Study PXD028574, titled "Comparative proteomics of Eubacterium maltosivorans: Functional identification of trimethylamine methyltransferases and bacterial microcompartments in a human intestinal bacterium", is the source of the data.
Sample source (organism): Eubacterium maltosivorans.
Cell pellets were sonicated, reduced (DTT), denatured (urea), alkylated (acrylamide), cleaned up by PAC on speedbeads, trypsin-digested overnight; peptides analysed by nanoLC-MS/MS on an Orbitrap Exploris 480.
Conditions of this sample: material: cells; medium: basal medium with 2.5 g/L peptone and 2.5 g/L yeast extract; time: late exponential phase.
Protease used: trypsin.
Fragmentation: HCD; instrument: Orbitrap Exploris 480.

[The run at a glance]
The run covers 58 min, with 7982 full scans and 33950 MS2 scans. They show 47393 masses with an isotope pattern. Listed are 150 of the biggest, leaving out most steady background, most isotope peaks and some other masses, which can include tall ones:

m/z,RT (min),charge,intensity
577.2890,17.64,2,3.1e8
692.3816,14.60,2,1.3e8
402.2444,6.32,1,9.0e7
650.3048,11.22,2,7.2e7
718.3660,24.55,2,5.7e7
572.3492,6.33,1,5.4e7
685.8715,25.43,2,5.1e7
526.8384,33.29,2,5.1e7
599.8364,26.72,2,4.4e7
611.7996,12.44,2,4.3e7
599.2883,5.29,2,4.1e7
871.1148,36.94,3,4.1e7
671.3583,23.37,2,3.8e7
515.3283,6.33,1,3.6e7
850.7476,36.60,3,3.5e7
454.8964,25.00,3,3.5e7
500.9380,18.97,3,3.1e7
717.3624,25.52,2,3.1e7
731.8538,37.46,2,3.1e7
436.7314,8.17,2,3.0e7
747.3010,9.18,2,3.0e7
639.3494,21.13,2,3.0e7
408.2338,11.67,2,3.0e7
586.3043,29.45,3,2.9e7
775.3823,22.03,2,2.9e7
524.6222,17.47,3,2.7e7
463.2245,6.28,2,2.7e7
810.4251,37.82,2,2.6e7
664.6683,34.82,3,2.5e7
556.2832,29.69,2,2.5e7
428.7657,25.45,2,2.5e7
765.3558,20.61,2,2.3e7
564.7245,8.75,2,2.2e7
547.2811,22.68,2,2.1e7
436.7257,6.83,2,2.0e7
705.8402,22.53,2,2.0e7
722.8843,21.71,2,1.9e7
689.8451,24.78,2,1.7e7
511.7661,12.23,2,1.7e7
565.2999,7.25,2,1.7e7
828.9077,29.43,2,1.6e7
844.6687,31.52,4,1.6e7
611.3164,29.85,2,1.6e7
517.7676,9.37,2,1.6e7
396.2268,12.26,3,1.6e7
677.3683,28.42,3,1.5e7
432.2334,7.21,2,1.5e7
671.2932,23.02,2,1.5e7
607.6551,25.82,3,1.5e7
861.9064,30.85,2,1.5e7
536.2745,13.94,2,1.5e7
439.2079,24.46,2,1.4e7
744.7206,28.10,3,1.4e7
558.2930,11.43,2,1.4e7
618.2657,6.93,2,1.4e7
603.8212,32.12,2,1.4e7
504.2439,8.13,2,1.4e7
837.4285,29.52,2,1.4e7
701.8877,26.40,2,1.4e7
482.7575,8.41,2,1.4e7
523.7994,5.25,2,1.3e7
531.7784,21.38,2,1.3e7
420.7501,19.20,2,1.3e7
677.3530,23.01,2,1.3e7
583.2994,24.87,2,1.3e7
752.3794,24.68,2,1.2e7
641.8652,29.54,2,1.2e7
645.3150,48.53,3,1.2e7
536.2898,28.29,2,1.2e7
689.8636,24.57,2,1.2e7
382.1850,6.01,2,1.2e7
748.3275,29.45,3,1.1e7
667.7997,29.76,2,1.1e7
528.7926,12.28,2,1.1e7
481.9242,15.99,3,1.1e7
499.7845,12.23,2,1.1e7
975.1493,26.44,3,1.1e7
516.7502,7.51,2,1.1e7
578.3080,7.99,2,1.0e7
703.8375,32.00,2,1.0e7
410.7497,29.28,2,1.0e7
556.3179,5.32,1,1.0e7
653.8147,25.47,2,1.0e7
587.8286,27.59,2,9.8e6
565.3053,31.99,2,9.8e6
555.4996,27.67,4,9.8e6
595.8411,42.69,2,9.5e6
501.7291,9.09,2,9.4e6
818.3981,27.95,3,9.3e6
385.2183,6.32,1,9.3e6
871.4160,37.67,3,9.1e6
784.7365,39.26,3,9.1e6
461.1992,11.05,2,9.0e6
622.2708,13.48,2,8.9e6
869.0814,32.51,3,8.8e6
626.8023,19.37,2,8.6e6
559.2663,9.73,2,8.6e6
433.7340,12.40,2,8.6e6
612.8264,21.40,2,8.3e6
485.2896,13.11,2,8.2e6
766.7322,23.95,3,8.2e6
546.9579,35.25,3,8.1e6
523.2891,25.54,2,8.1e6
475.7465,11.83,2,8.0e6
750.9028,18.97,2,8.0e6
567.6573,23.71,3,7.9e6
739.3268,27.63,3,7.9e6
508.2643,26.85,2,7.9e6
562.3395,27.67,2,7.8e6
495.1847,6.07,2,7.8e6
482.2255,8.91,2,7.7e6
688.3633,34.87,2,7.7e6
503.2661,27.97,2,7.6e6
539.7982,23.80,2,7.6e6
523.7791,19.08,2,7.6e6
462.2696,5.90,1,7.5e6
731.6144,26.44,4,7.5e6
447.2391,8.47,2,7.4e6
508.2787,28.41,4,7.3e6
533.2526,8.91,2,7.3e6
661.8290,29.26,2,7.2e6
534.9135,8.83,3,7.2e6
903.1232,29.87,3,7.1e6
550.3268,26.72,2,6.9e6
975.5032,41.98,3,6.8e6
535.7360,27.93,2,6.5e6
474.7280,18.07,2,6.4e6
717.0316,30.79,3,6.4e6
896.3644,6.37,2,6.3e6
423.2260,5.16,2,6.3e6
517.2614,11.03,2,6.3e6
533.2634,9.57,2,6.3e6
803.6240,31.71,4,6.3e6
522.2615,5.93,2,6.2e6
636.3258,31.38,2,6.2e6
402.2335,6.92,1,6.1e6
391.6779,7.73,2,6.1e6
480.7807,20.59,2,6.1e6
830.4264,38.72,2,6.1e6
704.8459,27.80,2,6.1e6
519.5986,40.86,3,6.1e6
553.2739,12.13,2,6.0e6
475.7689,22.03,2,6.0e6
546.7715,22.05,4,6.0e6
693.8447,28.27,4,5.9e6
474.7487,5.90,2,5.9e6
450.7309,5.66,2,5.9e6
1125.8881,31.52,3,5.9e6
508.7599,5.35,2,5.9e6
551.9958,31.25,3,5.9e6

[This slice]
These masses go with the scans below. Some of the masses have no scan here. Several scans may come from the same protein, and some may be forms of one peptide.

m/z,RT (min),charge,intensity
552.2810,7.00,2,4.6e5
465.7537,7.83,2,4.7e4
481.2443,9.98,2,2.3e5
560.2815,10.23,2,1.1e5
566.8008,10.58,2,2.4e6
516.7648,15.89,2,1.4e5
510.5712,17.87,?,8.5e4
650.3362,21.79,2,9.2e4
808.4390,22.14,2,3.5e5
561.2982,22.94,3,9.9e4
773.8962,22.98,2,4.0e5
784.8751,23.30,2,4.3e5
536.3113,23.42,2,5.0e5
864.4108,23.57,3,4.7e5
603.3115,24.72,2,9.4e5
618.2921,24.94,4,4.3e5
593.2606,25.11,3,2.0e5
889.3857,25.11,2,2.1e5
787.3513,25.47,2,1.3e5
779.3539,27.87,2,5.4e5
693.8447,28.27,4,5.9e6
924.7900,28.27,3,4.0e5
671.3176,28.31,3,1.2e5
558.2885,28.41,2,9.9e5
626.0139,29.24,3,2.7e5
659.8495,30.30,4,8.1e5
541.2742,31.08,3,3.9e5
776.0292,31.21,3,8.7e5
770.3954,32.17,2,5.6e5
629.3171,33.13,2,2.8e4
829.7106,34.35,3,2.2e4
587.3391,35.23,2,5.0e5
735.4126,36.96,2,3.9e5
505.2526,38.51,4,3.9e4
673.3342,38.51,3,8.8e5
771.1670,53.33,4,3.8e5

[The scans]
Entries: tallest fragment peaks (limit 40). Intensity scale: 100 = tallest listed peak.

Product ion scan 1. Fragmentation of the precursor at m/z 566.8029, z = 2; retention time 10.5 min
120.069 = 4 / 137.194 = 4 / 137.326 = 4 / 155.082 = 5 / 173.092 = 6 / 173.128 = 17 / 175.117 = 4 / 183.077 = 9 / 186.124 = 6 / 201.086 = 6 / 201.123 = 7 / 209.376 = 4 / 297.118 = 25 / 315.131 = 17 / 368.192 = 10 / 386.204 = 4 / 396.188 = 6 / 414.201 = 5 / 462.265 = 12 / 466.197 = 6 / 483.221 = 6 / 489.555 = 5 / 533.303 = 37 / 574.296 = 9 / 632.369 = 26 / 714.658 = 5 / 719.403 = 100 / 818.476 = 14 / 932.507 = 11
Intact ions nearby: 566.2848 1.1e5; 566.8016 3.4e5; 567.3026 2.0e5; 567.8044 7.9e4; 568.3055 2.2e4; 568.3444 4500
Putative IDs:
  EANVSVATVSR (99%)
Marked peaks: 175.117 [y1], 462.265 [y4], 533.303 [y5], 632.369 [y6], 719.403 [y7], 818.476 [y8], 932.507 [y9], 201.086 [b2], 315.131 [b3], 414.201 [b4], 183.077 [b2-H2O], 297.118 [b3-H2O], 396.188 [b4-H2O], 483.221 [b5-H2O], 173.092 [a2], 386.204 [a4], 173.128 [int. TV-CO], 201.123 [int. TV]

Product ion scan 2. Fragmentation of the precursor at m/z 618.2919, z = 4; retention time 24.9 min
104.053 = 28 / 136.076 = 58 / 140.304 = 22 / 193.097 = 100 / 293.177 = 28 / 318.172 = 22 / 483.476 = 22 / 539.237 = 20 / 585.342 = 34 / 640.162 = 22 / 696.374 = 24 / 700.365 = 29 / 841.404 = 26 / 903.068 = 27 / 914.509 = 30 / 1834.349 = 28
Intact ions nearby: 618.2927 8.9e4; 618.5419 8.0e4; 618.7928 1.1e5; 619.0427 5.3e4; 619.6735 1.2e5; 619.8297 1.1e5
Putative IDs:
  GYMTTVHAYTGDQMTLDGPQRK (60%)
  another sequence or form (40%)
Marked peaks: 585.342 [y5], 293.177 [y5^2+], 700.365 [y6], 914.509 [y8], 193.097 [a2], 104.053 [imm(M)], 136.076 [imm(Y)]

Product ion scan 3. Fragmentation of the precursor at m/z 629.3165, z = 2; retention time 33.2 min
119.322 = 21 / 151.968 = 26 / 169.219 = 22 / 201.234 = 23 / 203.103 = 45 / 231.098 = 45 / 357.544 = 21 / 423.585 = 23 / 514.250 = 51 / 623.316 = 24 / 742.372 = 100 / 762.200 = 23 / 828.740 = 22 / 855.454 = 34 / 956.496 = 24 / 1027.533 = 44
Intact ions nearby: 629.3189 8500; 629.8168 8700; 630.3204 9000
Putative IDs:
  TEATILDAMHR (99%)
Marked peaks: 514.250 [y4], 742.372 [y6], 855.454 [y7], 956.496 [y8], 1027.533 [y9], 231.098 [b2], 203.103 [a2]

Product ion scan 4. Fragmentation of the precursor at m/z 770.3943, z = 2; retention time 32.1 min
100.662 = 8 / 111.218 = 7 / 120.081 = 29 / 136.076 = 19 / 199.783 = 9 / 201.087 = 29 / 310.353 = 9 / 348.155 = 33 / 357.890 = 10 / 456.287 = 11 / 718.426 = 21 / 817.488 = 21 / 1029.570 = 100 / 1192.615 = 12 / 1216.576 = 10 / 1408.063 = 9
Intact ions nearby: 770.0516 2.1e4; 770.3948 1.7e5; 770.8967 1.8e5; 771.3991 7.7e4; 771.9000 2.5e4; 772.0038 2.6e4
Putative IDs:
  EAFYPDVYVIPAR (99%)
Marked peaks: 456.287 [y4], 718.426 [y6], 817.488 [y7], 1029.570 [y9], 1192.615 [y10], 201.087 [b2], 348.155 [b3], 120.081 [imm(F)], 136.076 [imm(Y)]

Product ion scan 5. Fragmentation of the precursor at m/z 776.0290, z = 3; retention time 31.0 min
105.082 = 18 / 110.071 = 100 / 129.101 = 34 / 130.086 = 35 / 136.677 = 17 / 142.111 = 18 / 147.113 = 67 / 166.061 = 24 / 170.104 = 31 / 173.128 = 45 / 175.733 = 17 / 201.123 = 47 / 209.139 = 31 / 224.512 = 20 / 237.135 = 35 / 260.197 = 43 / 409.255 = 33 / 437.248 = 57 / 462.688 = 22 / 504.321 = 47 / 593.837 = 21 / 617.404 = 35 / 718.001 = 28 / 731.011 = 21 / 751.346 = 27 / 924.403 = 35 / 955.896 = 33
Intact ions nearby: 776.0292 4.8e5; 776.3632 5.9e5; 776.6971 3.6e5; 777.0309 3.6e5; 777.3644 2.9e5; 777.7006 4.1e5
Putative IDs: no reliable match

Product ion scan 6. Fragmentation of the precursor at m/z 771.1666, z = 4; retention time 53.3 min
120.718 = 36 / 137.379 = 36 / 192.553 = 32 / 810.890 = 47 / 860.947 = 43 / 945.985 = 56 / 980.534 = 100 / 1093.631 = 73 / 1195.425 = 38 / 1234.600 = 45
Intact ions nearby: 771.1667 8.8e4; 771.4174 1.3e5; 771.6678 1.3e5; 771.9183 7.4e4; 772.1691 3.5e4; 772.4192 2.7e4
Putative IDs:
  VPVPTGSLTQLVAVVEGTVTADQVNEAMKK (60%)
  another sequence or form (40%)
Marked peaks: 1234.600 [y11], 810.890 [y15^2+], 980.534 [b10], 1093.631 [b11]

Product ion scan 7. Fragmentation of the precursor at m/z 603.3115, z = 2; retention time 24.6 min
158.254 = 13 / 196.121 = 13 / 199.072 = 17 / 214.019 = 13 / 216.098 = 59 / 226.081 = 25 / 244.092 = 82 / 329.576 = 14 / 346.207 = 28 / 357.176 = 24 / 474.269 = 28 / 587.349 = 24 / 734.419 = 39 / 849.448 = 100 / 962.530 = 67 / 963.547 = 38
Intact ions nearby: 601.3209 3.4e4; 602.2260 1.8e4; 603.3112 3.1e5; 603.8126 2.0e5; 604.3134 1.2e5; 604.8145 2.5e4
Putative IDs:
  NEIDFLQAQK (99%)
Marked peaks: 346.207 [y3], 474.269 [y4], 587.349 [y5], 734.419 [y6], 849.448 [y7], 962.530 [y8], 244.092 [b2], 357.176 [b3], 226.081 [b2-H2O], 216.098 [a2]

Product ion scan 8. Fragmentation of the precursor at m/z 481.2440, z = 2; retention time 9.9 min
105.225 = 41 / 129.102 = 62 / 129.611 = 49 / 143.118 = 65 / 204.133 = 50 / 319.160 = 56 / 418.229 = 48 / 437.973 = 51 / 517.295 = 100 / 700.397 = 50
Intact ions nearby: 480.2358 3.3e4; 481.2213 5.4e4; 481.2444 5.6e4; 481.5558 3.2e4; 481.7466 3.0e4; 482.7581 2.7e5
Putative IDs:
  EDSIVVDGK (99%)
Marked peaks: 204.133 [y2], 319.160 [y3], 418.229 [y4], 517.295 [y5], 129.102 [y1-H2O], 700.397 [y7-NH3]

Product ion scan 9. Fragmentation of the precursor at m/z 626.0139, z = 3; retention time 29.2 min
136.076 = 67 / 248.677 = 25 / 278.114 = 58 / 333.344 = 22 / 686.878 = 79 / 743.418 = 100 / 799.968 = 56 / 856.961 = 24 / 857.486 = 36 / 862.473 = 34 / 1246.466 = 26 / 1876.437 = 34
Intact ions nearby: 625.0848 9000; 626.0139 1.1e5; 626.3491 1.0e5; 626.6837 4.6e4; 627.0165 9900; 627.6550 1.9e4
Putative IDs:
  YNILSTIKSEEPIGRR (60%)
  another sequence or form (40%)
Marked peaks: 686.878 [y12^2+], 743.418 [y13^2+], 799.968 [y14^2+], 278.114 [b2], 136.076 [imm(Y)]

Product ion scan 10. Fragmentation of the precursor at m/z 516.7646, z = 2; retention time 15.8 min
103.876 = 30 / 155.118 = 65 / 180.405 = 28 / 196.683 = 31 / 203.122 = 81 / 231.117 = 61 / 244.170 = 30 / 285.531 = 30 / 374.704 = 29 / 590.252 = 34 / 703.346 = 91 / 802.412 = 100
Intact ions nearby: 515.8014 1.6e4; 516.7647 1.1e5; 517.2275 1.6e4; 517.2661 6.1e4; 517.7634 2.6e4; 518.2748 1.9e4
Putative IDs:
  VMVICENPK (99%)
Marked peaks: 244.170 [y2], 590.252 [y5], 703.346 [y6], 802.412 [y7], 231.117 [b2], 203.122 [a2]

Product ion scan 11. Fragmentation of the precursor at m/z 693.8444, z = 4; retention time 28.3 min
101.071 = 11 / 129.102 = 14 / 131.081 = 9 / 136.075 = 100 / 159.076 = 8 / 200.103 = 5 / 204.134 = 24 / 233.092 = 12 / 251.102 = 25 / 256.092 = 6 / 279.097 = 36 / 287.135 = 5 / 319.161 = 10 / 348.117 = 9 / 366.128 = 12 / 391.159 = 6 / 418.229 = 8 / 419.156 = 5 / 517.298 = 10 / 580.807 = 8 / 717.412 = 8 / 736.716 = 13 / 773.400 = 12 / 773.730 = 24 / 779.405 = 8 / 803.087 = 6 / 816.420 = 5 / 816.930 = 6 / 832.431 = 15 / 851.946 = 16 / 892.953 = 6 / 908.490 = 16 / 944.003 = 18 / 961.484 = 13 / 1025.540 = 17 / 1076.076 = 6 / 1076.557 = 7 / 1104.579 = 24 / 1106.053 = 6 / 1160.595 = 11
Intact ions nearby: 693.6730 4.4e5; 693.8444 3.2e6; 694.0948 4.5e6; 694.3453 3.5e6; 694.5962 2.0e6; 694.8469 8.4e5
Relative to scan 8, this peptide measures about 1810.88 Da heavier. The peaks in common include that scan's y2, y3, y4 and y5.
Putative IDs:
  YDSAQGTYALADKVEAKEDSIVVDGK (99%)
Marked peaks: 204.134 [y2], 319.161 [y3], 418.229 [y4], 517.298 [y5], 717.412 [y7], 832.431 [y8], 961.484 [y9], 580.807 [y11^2+], 816.420 [y15^2+], 851.946 [y16^2+], 908.490 [y17^2+], 944.003 [y18^2+], 1025.540 [y19^2+], 1076.076 [y20^2+], 1104.579 [y21^2+], 736.716 [y21^3+], 779.405 [y22^3+], 803.087 [y23^3+], 279.097 [b2], 366.128 [b3], 129.102 [y1-H2O], 348.117 [b3-H2O], 419.156 [b4-H2O], 251.102 [a2], 131.081 [int. SA-CO], 159.076 [int. SA], 200.103 [int. AQ], 287.135 [int. SAQ], 101.071 [imm(Q)], 136.075 [imm(Y)]

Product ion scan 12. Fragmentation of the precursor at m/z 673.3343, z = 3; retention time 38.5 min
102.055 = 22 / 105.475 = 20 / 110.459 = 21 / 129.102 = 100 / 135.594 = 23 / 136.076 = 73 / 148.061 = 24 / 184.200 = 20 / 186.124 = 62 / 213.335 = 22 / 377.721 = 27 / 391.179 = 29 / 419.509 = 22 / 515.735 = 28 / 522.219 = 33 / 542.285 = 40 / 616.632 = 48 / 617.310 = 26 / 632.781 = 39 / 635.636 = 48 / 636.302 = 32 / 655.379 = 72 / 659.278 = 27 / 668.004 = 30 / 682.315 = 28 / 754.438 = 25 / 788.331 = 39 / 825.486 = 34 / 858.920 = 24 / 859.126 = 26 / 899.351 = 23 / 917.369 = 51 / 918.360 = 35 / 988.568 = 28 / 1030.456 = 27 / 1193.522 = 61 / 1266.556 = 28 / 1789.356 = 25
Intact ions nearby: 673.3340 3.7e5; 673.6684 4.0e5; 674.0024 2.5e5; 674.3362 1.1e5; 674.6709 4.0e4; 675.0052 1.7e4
Putative IDs:
  IGKNEIVAYIEEHMKDE (99%)
Marked peaks: 148.061 [y1], 391.179 [y3], 522.219 [y4], 659.278 [y5], 788.331 [y6], 917.369 [y7], 1030.456 [y8], 515.735 [y8^2+], 1193.522 [y9], 632.781 [y10^2+], 682.315 [y11^2+], 616.632 [y15^3+], 542.285 [b5], 655.379 [b6], 754.438 [b7], 377.721 [b7^2+], 825.486 [b8], 899.351 [y7-H2O], 186.124 [int. GK], 102.055 [imm(E)], 136.076 [imm(Y)]

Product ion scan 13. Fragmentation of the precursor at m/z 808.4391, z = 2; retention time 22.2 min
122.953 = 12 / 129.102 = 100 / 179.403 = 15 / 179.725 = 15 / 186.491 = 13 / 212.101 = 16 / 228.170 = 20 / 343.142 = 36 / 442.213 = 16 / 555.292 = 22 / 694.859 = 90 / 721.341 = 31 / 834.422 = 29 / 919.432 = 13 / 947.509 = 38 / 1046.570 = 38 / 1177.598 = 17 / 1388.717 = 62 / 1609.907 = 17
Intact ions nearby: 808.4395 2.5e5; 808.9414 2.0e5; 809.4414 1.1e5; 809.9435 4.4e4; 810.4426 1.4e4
Putative IDs:
  VKPNMVLITDESAAK (90%)
Marked peaks: 721.341 [y7], 834.422 [y8], 947.509 [y9], 1046.570 [y10], 1177.598 [y11], 1388.717 [y13], 694.859 [y13^2+], 228.170 [b2], 129.102 [y1-H2O], 212.101 [int. PN], 343.142 [int. PNM], 442.213 [int. PNMV]

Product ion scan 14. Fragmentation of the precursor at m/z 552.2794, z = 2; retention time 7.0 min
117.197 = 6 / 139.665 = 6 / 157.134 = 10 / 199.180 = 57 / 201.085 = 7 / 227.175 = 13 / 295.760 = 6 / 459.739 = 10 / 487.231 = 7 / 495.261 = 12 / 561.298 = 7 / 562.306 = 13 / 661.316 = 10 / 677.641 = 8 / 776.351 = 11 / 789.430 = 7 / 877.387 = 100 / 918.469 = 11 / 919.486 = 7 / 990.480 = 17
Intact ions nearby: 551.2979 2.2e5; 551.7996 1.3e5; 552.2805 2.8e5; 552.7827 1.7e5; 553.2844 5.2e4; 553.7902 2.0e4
Putative IDs:
  IITDENAEAK (90%)
Marked peaks: 661.316 [y6], 776.351 [y7], 877.387 [y8], 990.480 [y9], 227.175 [b2], 487.231 [y9-NH3^2+], 199.180 [a2], 201.085 [int. AE]

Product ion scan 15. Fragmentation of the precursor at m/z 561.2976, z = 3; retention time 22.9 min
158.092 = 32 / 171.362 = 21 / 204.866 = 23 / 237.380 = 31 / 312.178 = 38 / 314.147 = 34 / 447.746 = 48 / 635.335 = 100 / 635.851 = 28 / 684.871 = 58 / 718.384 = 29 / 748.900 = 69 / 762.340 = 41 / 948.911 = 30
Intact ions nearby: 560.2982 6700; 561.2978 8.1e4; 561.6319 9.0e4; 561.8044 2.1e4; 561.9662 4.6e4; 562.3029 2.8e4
Putative IDs:
  NAQVIFDSRLPEHR (90%)
Marked peaks: 312.178 [y2], 447.746 [y7^2+], 635.335 [y10^2+], 684.871 [y11^2+], 748.900 [y12^2+], 314.147 [b3], 158.092 [a2]

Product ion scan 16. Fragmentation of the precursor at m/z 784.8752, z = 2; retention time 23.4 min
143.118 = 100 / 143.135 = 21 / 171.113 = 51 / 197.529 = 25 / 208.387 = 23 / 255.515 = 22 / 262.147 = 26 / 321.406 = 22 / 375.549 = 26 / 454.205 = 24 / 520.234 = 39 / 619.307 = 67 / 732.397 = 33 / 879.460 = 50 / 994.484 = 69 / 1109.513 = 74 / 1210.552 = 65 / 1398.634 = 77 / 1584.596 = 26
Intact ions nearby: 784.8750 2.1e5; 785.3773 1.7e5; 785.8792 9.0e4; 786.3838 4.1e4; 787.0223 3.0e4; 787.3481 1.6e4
Putative IDs:
  AVSTTDDFIVEESR (99%)
Marked peaks: 262.147 [y2], 520.234 [y4], 619.307 [y5], 732.397 [y6], 879.460 [y7], 994.484 [y8], 1109.513 [y9], 1210.552 [y10], 1398.634 [y12], 171.113 [b2], 143.118 [a2]

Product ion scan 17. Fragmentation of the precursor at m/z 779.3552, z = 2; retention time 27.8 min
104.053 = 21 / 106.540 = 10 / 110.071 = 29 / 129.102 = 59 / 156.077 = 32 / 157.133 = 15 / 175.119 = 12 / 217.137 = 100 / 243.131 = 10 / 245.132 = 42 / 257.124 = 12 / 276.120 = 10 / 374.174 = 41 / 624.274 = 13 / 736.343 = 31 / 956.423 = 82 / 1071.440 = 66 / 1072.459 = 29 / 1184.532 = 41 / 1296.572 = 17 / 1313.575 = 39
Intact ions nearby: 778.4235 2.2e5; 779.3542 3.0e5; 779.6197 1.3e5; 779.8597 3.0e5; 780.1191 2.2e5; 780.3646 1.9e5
Putative IDs:
  MIELDGYNDNFAR (99%)
Marked peaks: 175.119 [y1], 736.343 [y6], 956.423 [y8], 1071.440 [y9], 1184.532 [y10], 1313.575 [y11], 245.132 [b2], 374.174 [b3], 217.137 [a2], 104.053 [imm(M)]

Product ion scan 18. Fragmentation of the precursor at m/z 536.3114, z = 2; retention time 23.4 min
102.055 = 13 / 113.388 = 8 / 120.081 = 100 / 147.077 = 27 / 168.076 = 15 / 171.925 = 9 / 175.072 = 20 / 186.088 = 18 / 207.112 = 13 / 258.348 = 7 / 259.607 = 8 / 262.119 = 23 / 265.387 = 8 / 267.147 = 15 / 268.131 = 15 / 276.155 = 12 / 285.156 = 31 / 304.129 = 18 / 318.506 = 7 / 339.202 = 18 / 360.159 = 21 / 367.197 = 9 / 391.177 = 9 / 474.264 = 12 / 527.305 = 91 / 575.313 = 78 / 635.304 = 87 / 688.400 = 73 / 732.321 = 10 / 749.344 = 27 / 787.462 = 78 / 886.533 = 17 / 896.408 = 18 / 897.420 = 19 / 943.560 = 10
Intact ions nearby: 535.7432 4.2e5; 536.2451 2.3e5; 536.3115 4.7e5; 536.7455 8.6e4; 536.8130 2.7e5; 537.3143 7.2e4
Putative IDs:
  QGVVLTELGR (99%)
Marked peaks: 474.264 [y4], 575.313 [y5], 688.400 [y6], 787.462 [y7], 886.533 [y8], 943.560 [y9], 186.088 [b2], 285.156 [b3], 168.076 [b2-H2O], 267.147 [b3-H2O], 268.131 [b3-NH3], 367.197 [b4-NH3], 527.305 [precursor-H2O^2+], 102.055 [imm(E)]

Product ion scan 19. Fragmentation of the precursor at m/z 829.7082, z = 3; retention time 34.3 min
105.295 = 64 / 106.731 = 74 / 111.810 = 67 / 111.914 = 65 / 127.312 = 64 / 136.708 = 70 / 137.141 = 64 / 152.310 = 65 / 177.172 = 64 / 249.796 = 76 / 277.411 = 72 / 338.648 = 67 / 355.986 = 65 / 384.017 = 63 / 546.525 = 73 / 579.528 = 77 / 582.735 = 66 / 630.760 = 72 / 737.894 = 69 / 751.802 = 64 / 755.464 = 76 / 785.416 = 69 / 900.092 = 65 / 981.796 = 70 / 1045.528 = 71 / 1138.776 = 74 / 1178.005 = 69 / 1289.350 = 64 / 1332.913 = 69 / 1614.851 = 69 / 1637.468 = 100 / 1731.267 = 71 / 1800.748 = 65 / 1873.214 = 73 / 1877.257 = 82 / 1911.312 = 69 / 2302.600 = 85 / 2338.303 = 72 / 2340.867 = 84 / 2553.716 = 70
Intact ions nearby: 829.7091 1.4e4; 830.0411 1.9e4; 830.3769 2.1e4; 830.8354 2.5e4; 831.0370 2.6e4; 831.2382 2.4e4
Putative IDs: unidentified

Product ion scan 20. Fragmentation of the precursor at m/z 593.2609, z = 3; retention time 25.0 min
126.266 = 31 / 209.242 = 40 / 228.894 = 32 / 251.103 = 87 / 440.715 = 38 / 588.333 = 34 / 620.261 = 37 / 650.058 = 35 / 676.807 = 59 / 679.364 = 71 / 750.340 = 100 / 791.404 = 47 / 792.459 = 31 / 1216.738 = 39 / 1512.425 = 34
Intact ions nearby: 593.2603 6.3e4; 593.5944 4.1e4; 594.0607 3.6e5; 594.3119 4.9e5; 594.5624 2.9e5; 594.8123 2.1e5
Putative IDs:
  DYFLEDDYEQERR (90%)
Marked peaks: 440.715 [y6^2+], 620.261 [y9^2+], 676.807 [y10^2+], 750.340 [y11^2+], 251.103 [a2]

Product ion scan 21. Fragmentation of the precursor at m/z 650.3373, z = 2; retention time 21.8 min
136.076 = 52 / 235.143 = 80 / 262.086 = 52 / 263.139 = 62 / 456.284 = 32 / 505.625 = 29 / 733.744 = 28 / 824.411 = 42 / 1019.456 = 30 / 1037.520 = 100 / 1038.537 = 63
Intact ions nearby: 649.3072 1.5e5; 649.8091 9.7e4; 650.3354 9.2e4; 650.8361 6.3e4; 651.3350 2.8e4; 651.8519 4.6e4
Putative IDs:
  YVVNAAGLYSDK (85%)
  another sequence or form (15%)
Marked peaks: 824.411 [y8], 1037.520 [y10], 263.139 [b2], 1038.537 [b10], 235.143 [a2], 136.076 [imm(Y)]

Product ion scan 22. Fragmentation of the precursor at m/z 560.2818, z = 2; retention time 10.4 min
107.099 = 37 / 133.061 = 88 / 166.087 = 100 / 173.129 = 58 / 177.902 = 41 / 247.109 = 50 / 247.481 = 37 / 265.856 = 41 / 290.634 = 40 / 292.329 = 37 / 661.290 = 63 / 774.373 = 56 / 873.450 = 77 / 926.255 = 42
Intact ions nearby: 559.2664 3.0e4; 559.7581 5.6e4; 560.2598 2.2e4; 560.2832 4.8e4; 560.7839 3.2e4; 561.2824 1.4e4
Putative IDs:
  VM[+15.9949]VIC[+71.0371]ENPK (35%)
  another sequence or form (65%)
Marked peaks: 661.290 [y5], 774.373 [y6], 873.450 [y7], 247.109 [b2]

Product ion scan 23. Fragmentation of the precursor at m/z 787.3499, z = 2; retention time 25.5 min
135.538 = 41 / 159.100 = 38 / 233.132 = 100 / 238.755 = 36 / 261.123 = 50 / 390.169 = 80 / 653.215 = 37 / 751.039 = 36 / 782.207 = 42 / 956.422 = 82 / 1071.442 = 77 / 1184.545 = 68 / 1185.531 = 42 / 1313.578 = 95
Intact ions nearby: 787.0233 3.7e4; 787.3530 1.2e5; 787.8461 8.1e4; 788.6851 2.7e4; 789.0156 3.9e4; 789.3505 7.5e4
Compared with scan 17, the neutral mass is about 15.99 Da heavier. Recurring here: that scan's y8, y9, y10 and y11. Shifted by that mass: that scan's b2 to 261.123, b3 to 390.169.
Putative IDs:
  M[+15.9949]IELDGYNDNFAR (90%)
Marked peaks: 956.422 [y8], 1071.442 [y9], 1184.545 [y10], 1313.578 [y11], 261.123 [b2], 390.169 [b3], 233.132 [a2]

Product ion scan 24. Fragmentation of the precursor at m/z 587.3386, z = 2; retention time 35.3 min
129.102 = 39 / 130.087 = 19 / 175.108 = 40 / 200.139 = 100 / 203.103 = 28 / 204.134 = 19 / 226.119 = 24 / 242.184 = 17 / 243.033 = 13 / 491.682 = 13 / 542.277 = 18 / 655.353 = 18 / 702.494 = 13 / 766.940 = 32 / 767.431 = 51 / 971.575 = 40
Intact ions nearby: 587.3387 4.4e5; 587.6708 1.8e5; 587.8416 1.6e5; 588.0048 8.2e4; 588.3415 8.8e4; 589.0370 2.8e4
Putative IDs:
  TTGELLEILKG (60%)
  another sequence or form (40%)
Marked peaks: 204.134 [y2], 971.575 [y9], 203.103 [b2], 175.108 [a2]

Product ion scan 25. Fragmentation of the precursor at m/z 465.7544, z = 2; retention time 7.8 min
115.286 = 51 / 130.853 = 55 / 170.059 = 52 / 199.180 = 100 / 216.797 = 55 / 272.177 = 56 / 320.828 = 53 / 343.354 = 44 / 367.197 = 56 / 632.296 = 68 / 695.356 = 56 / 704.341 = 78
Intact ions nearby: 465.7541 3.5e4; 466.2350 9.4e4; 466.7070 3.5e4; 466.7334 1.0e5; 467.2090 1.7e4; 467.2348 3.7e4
Putative IDs:
  LIEAHYGK (90%)
Marked peaks: 367.197 [y3], 704.341 [y6], 199.180 [a2]

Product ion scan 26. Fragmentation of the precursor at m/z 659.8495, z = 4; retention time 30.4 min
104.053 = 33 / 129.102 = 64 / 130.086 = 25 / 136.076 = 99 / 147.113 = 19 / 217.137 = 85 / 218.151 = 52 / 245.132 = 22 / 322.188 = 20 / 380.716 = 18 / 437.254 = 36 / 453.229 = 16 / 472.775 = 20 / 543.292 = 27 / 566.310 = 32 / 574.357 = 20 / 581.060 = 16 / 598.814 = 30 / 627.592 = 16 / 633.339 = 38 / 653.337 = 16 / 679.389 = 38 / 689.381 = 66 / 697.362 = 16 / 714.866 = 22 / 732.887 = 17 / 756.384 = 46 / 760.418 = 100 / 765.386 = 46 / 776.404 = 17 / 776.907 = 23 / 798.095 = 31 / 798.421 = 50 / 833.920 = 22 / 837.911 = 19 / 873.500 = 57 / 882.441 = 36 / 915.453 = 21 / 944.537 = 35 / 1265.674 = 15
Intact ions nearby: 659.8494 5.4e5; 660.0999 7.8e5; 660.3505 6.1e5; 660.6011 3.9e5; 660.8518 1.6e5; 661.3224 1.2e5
Putative IDs:
  MLAHLLKYDSAQGTYALADKVEAK (99%)
Marked peaks: 147.113 [y1], 218.151 [y2], 574.357 [y5], 689.381 [y6], 760.418 [y7], 380.716 [y7^2+], 873.500 [y8], 437.254 [y8^2+], 944.537 [y9], 472.775 [y9^2+], 1265.674 [y12], 633.339 [y12^2+], 697.362 [y13^2+], 732.887 [y14^2+], 776.404 [y15^2+], 833.920 [y16^2+], 915.453 [y17^2+], 653.337 [y18^3+], 581.060 [y21^4+], 798.095 [y22^3+], 598.814 [y22^4+], 245.132 [b2], 453.229 [b4], 566.310 [b5], 679.389 [b6], 543.292 [b9^2+], 714.866 [b13^2+], 765.386 [b14^2+], 882.441 [b16^2+], 129.102 [y1-H2O], 130.086 [y1-NH3], 756.384 [b14-H2O^2+], 837.911 [b15-H2O^2+], 217.137 [a2], 322.188 [int. LAH], 104.053 [imm(M)], 136.076 [imm(Y)], 776.907 [y15^2+ 13C]

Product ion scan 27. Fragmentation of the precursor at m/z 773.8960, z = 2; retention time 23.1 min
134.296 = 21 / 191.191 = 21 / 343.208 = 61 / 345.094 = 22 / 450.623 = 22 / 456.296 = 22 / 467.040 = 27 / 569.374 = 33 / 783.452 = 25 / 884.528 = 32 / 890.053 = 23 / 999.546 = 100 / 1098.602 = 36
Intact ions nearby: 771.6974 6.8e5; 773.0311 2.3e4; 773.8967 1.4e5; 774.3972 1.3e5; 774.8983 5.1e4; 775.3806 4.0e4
Putative IDs:
  YGNNVDTDVIIPAR (90%)
Marked peaks: 343.208 [y3], 456.296 [y4], 569.374 [y5], 884.528 [y8], 999.546 [y9], 1098.602 [y10]

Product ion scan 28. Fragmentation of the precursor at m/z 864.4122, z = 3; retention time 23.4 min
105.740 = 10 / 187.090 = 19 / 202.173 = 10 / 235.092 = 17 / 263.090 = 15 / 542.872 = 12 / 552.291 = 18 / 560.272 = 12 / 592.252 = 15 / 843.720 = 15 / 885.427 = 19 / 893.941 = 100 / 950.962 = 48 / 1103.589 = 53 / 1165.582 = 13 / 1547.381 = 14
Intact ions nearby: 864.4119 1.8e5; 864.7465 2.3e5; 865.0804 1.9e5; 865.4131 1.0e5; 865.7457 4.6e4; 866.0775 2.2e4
Putative IDs: no reliable match

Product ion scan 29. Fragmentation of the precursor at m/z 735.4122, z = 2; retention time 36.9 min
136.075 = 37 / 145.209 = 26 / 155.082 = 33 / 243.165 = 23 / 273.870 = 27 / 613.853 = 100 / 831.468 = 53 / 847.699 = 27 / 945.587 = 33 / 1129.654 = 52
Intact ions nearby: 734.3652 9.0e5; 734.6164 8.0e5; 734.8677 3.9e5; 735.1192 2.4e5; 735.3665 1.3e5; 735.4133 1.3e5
Putative IDs:
  ATAPGQITLEDILK (60%)
  another sequence or form (40%)
Marked peaks: 831.468 [y7], 1129.654 [y10], 613.853 [y11^2+], 155.082 [b2-H2O]

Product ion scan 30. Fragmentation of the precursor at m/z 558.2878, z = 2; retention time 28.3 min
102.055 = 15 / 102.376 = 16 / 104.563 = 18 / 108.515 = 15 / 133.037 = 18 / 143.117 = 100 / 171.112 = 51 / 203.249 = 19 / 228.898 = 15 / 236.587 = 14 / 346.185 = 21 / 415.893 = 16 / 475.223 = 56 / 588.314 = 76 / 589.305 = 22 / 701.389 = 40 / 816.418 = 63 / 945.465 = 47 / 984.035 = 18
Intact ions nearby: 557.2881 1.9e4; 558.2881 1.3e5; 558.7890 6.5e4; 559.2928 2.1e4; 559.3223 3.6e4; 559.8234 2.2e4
Putative IDs:
  GLEDLLENGR (99%)
Marked peaks: 346.185 [y3], 475.223 [y4], 588.314 [y5], 701.389 [y6], 816.418 [y7], 945.465 [y8], 171.112 [b2], 143.117 [a2], 102.055 [imm(E)]

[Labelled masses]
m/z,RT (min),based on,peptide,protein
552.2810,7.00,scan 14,IITDENAEAK,tig
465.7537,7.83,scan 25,LIEAHYGK,tig
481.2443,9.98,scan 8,EDSIVVDGK,gap
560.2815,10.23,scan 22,VM[+15.9949]VIC[+71.0371]ENPK (only a guess),"rpmJ, if the peptide is right"
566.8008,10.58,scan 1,EANVSVATVSR,LacI family transcriptional regulator (A0A4V1GLK2)
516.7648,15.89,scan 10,VMVICENPK,rpmJ
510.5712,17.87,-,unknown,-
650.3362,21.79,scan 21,YVVNAAGLYSDK,FAD/NAD(P)-binding oxidoreductase (A0A4P9CA88)
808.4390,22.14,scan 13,VKPNMVLITDESAAK,Uncharacterized protein (A0A4P9CB62)
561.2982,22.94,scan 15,NAQVIFDSRLPEHR,HTH gntR-type domain-containing protein (A0A4V1GMD5)
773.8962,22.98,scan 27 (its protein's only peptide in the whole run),YGNNVDTDVIIPAR,leuD (rests on one peptide)
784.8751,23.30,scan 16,AVSTTDDFIVEESR,FAD/NAD(P)-binding oxidoreductase (A0A4P9CA88)
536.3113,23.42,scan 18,QGVVLTELGR,Uncharacterized protein (A0A4P9CB62)
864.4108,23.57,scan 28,unknown,-
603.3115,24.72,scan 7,NEIDFLQAQK,Uncharacterized protein (A0A4P9CB62)
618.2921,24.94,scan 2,GYMTTVHAYTGDQMTLDGPQRK (uncertain),"gap, if the peptide is right"
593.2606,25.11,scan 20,DYFLEDDYEQERR,aroD
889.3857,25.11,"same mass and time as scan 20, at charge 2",DYFLEDDYEQERR,aroD
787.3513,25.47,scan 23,M[+15.9949]IELDGYNDNFAR,ftsZ
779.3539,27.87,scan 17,MIELDGYNDNFAR,ftsZ
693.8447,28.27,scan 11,YDSAQGTYALADKVEAKEDSIVVDGK,gap
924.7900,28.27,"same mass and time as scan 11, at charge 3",YDSAQGTYALADKVEAKEDSIVVDGK,gap
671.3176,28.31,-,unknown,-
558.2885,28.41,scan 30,GLEDLLENGR,FAD/NAD(P)-binding oxidoreductase (A0A4P9CA88)
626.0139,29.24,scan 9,YNILSTIKSEEPIGRR (uncertain),"Uncharacterized protein (A0A4P9CB62), if the peptide is right"
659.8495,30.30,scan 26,MLAHLLKYDSAQGTYALADKVEAK,gap
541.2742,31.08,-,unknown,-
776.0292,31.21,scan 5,unknown,-
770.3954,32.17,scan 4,EAFYPDVYVIPAR,Uncharacterized protein (A0A4P9CB62)
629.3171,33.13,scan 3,TEATILDAMHR,FAD/NAD(P)-binding oxidoreductase (A0A4P9CA88)
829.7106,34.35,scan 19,unknown,-
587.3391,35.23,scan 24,TTGELLEILKG (uncertain),"PTS galactitol transporter subunit IIB (A0A4P9C9J0), if the peptide is right"
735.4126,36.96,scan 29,ATAPGQITLEDILK (uncertain),"aroD, if the peptide is right"
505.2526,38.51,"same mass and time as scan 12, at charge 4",IGKNEIVAYIEEHMKDE,FAD/NAD(P)-binding oxidoreductase (A0A4P9CA88)
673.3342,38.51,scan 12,IGKNEIVAYIEEHMKDE,FAD/NAD(P)-binding oxidoreductase (A0A4P9CA88)
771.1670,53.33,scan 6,VPVPTGSLTQLVAVVEGTVTADQVNEAMKK (uncertain),"gap, if the peptide is right"

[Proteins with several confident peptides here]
- Scans 3, 12, 16, 21 and 30: 5 peptides of FAD/NAD(P)-binding oxidoreductase (CPZ25_014625, A0A4P9CA88). These scans cover residues 99-108, 196-207, 311-324, 407-417 and 473-489 of its 489 residues.
- Scans 4, 7, 13 and 18: 4 peptides of Uncharacterized protein (CPZ25_016400, A0A4P9CB62). These scans cover residues 74-83, 90-99, 183-195 and 340-354 of its 362 residues. Scan 9 may belong here too.
- Scans 8, 11 and 26: 3 peptides of Glyceraldehyde-3-phosphate dehydrogenase (gap, A0A4P9CD46). These scans cover residues 40-72 of its 337 residues. Scans 2 and 6 may belong here too.
- Scans 14 and 25: 2 peptides of Trigger factor (tig, A0A4P9CCH0). These scans cover residues 53-60 and 152-161 of its 428 residues.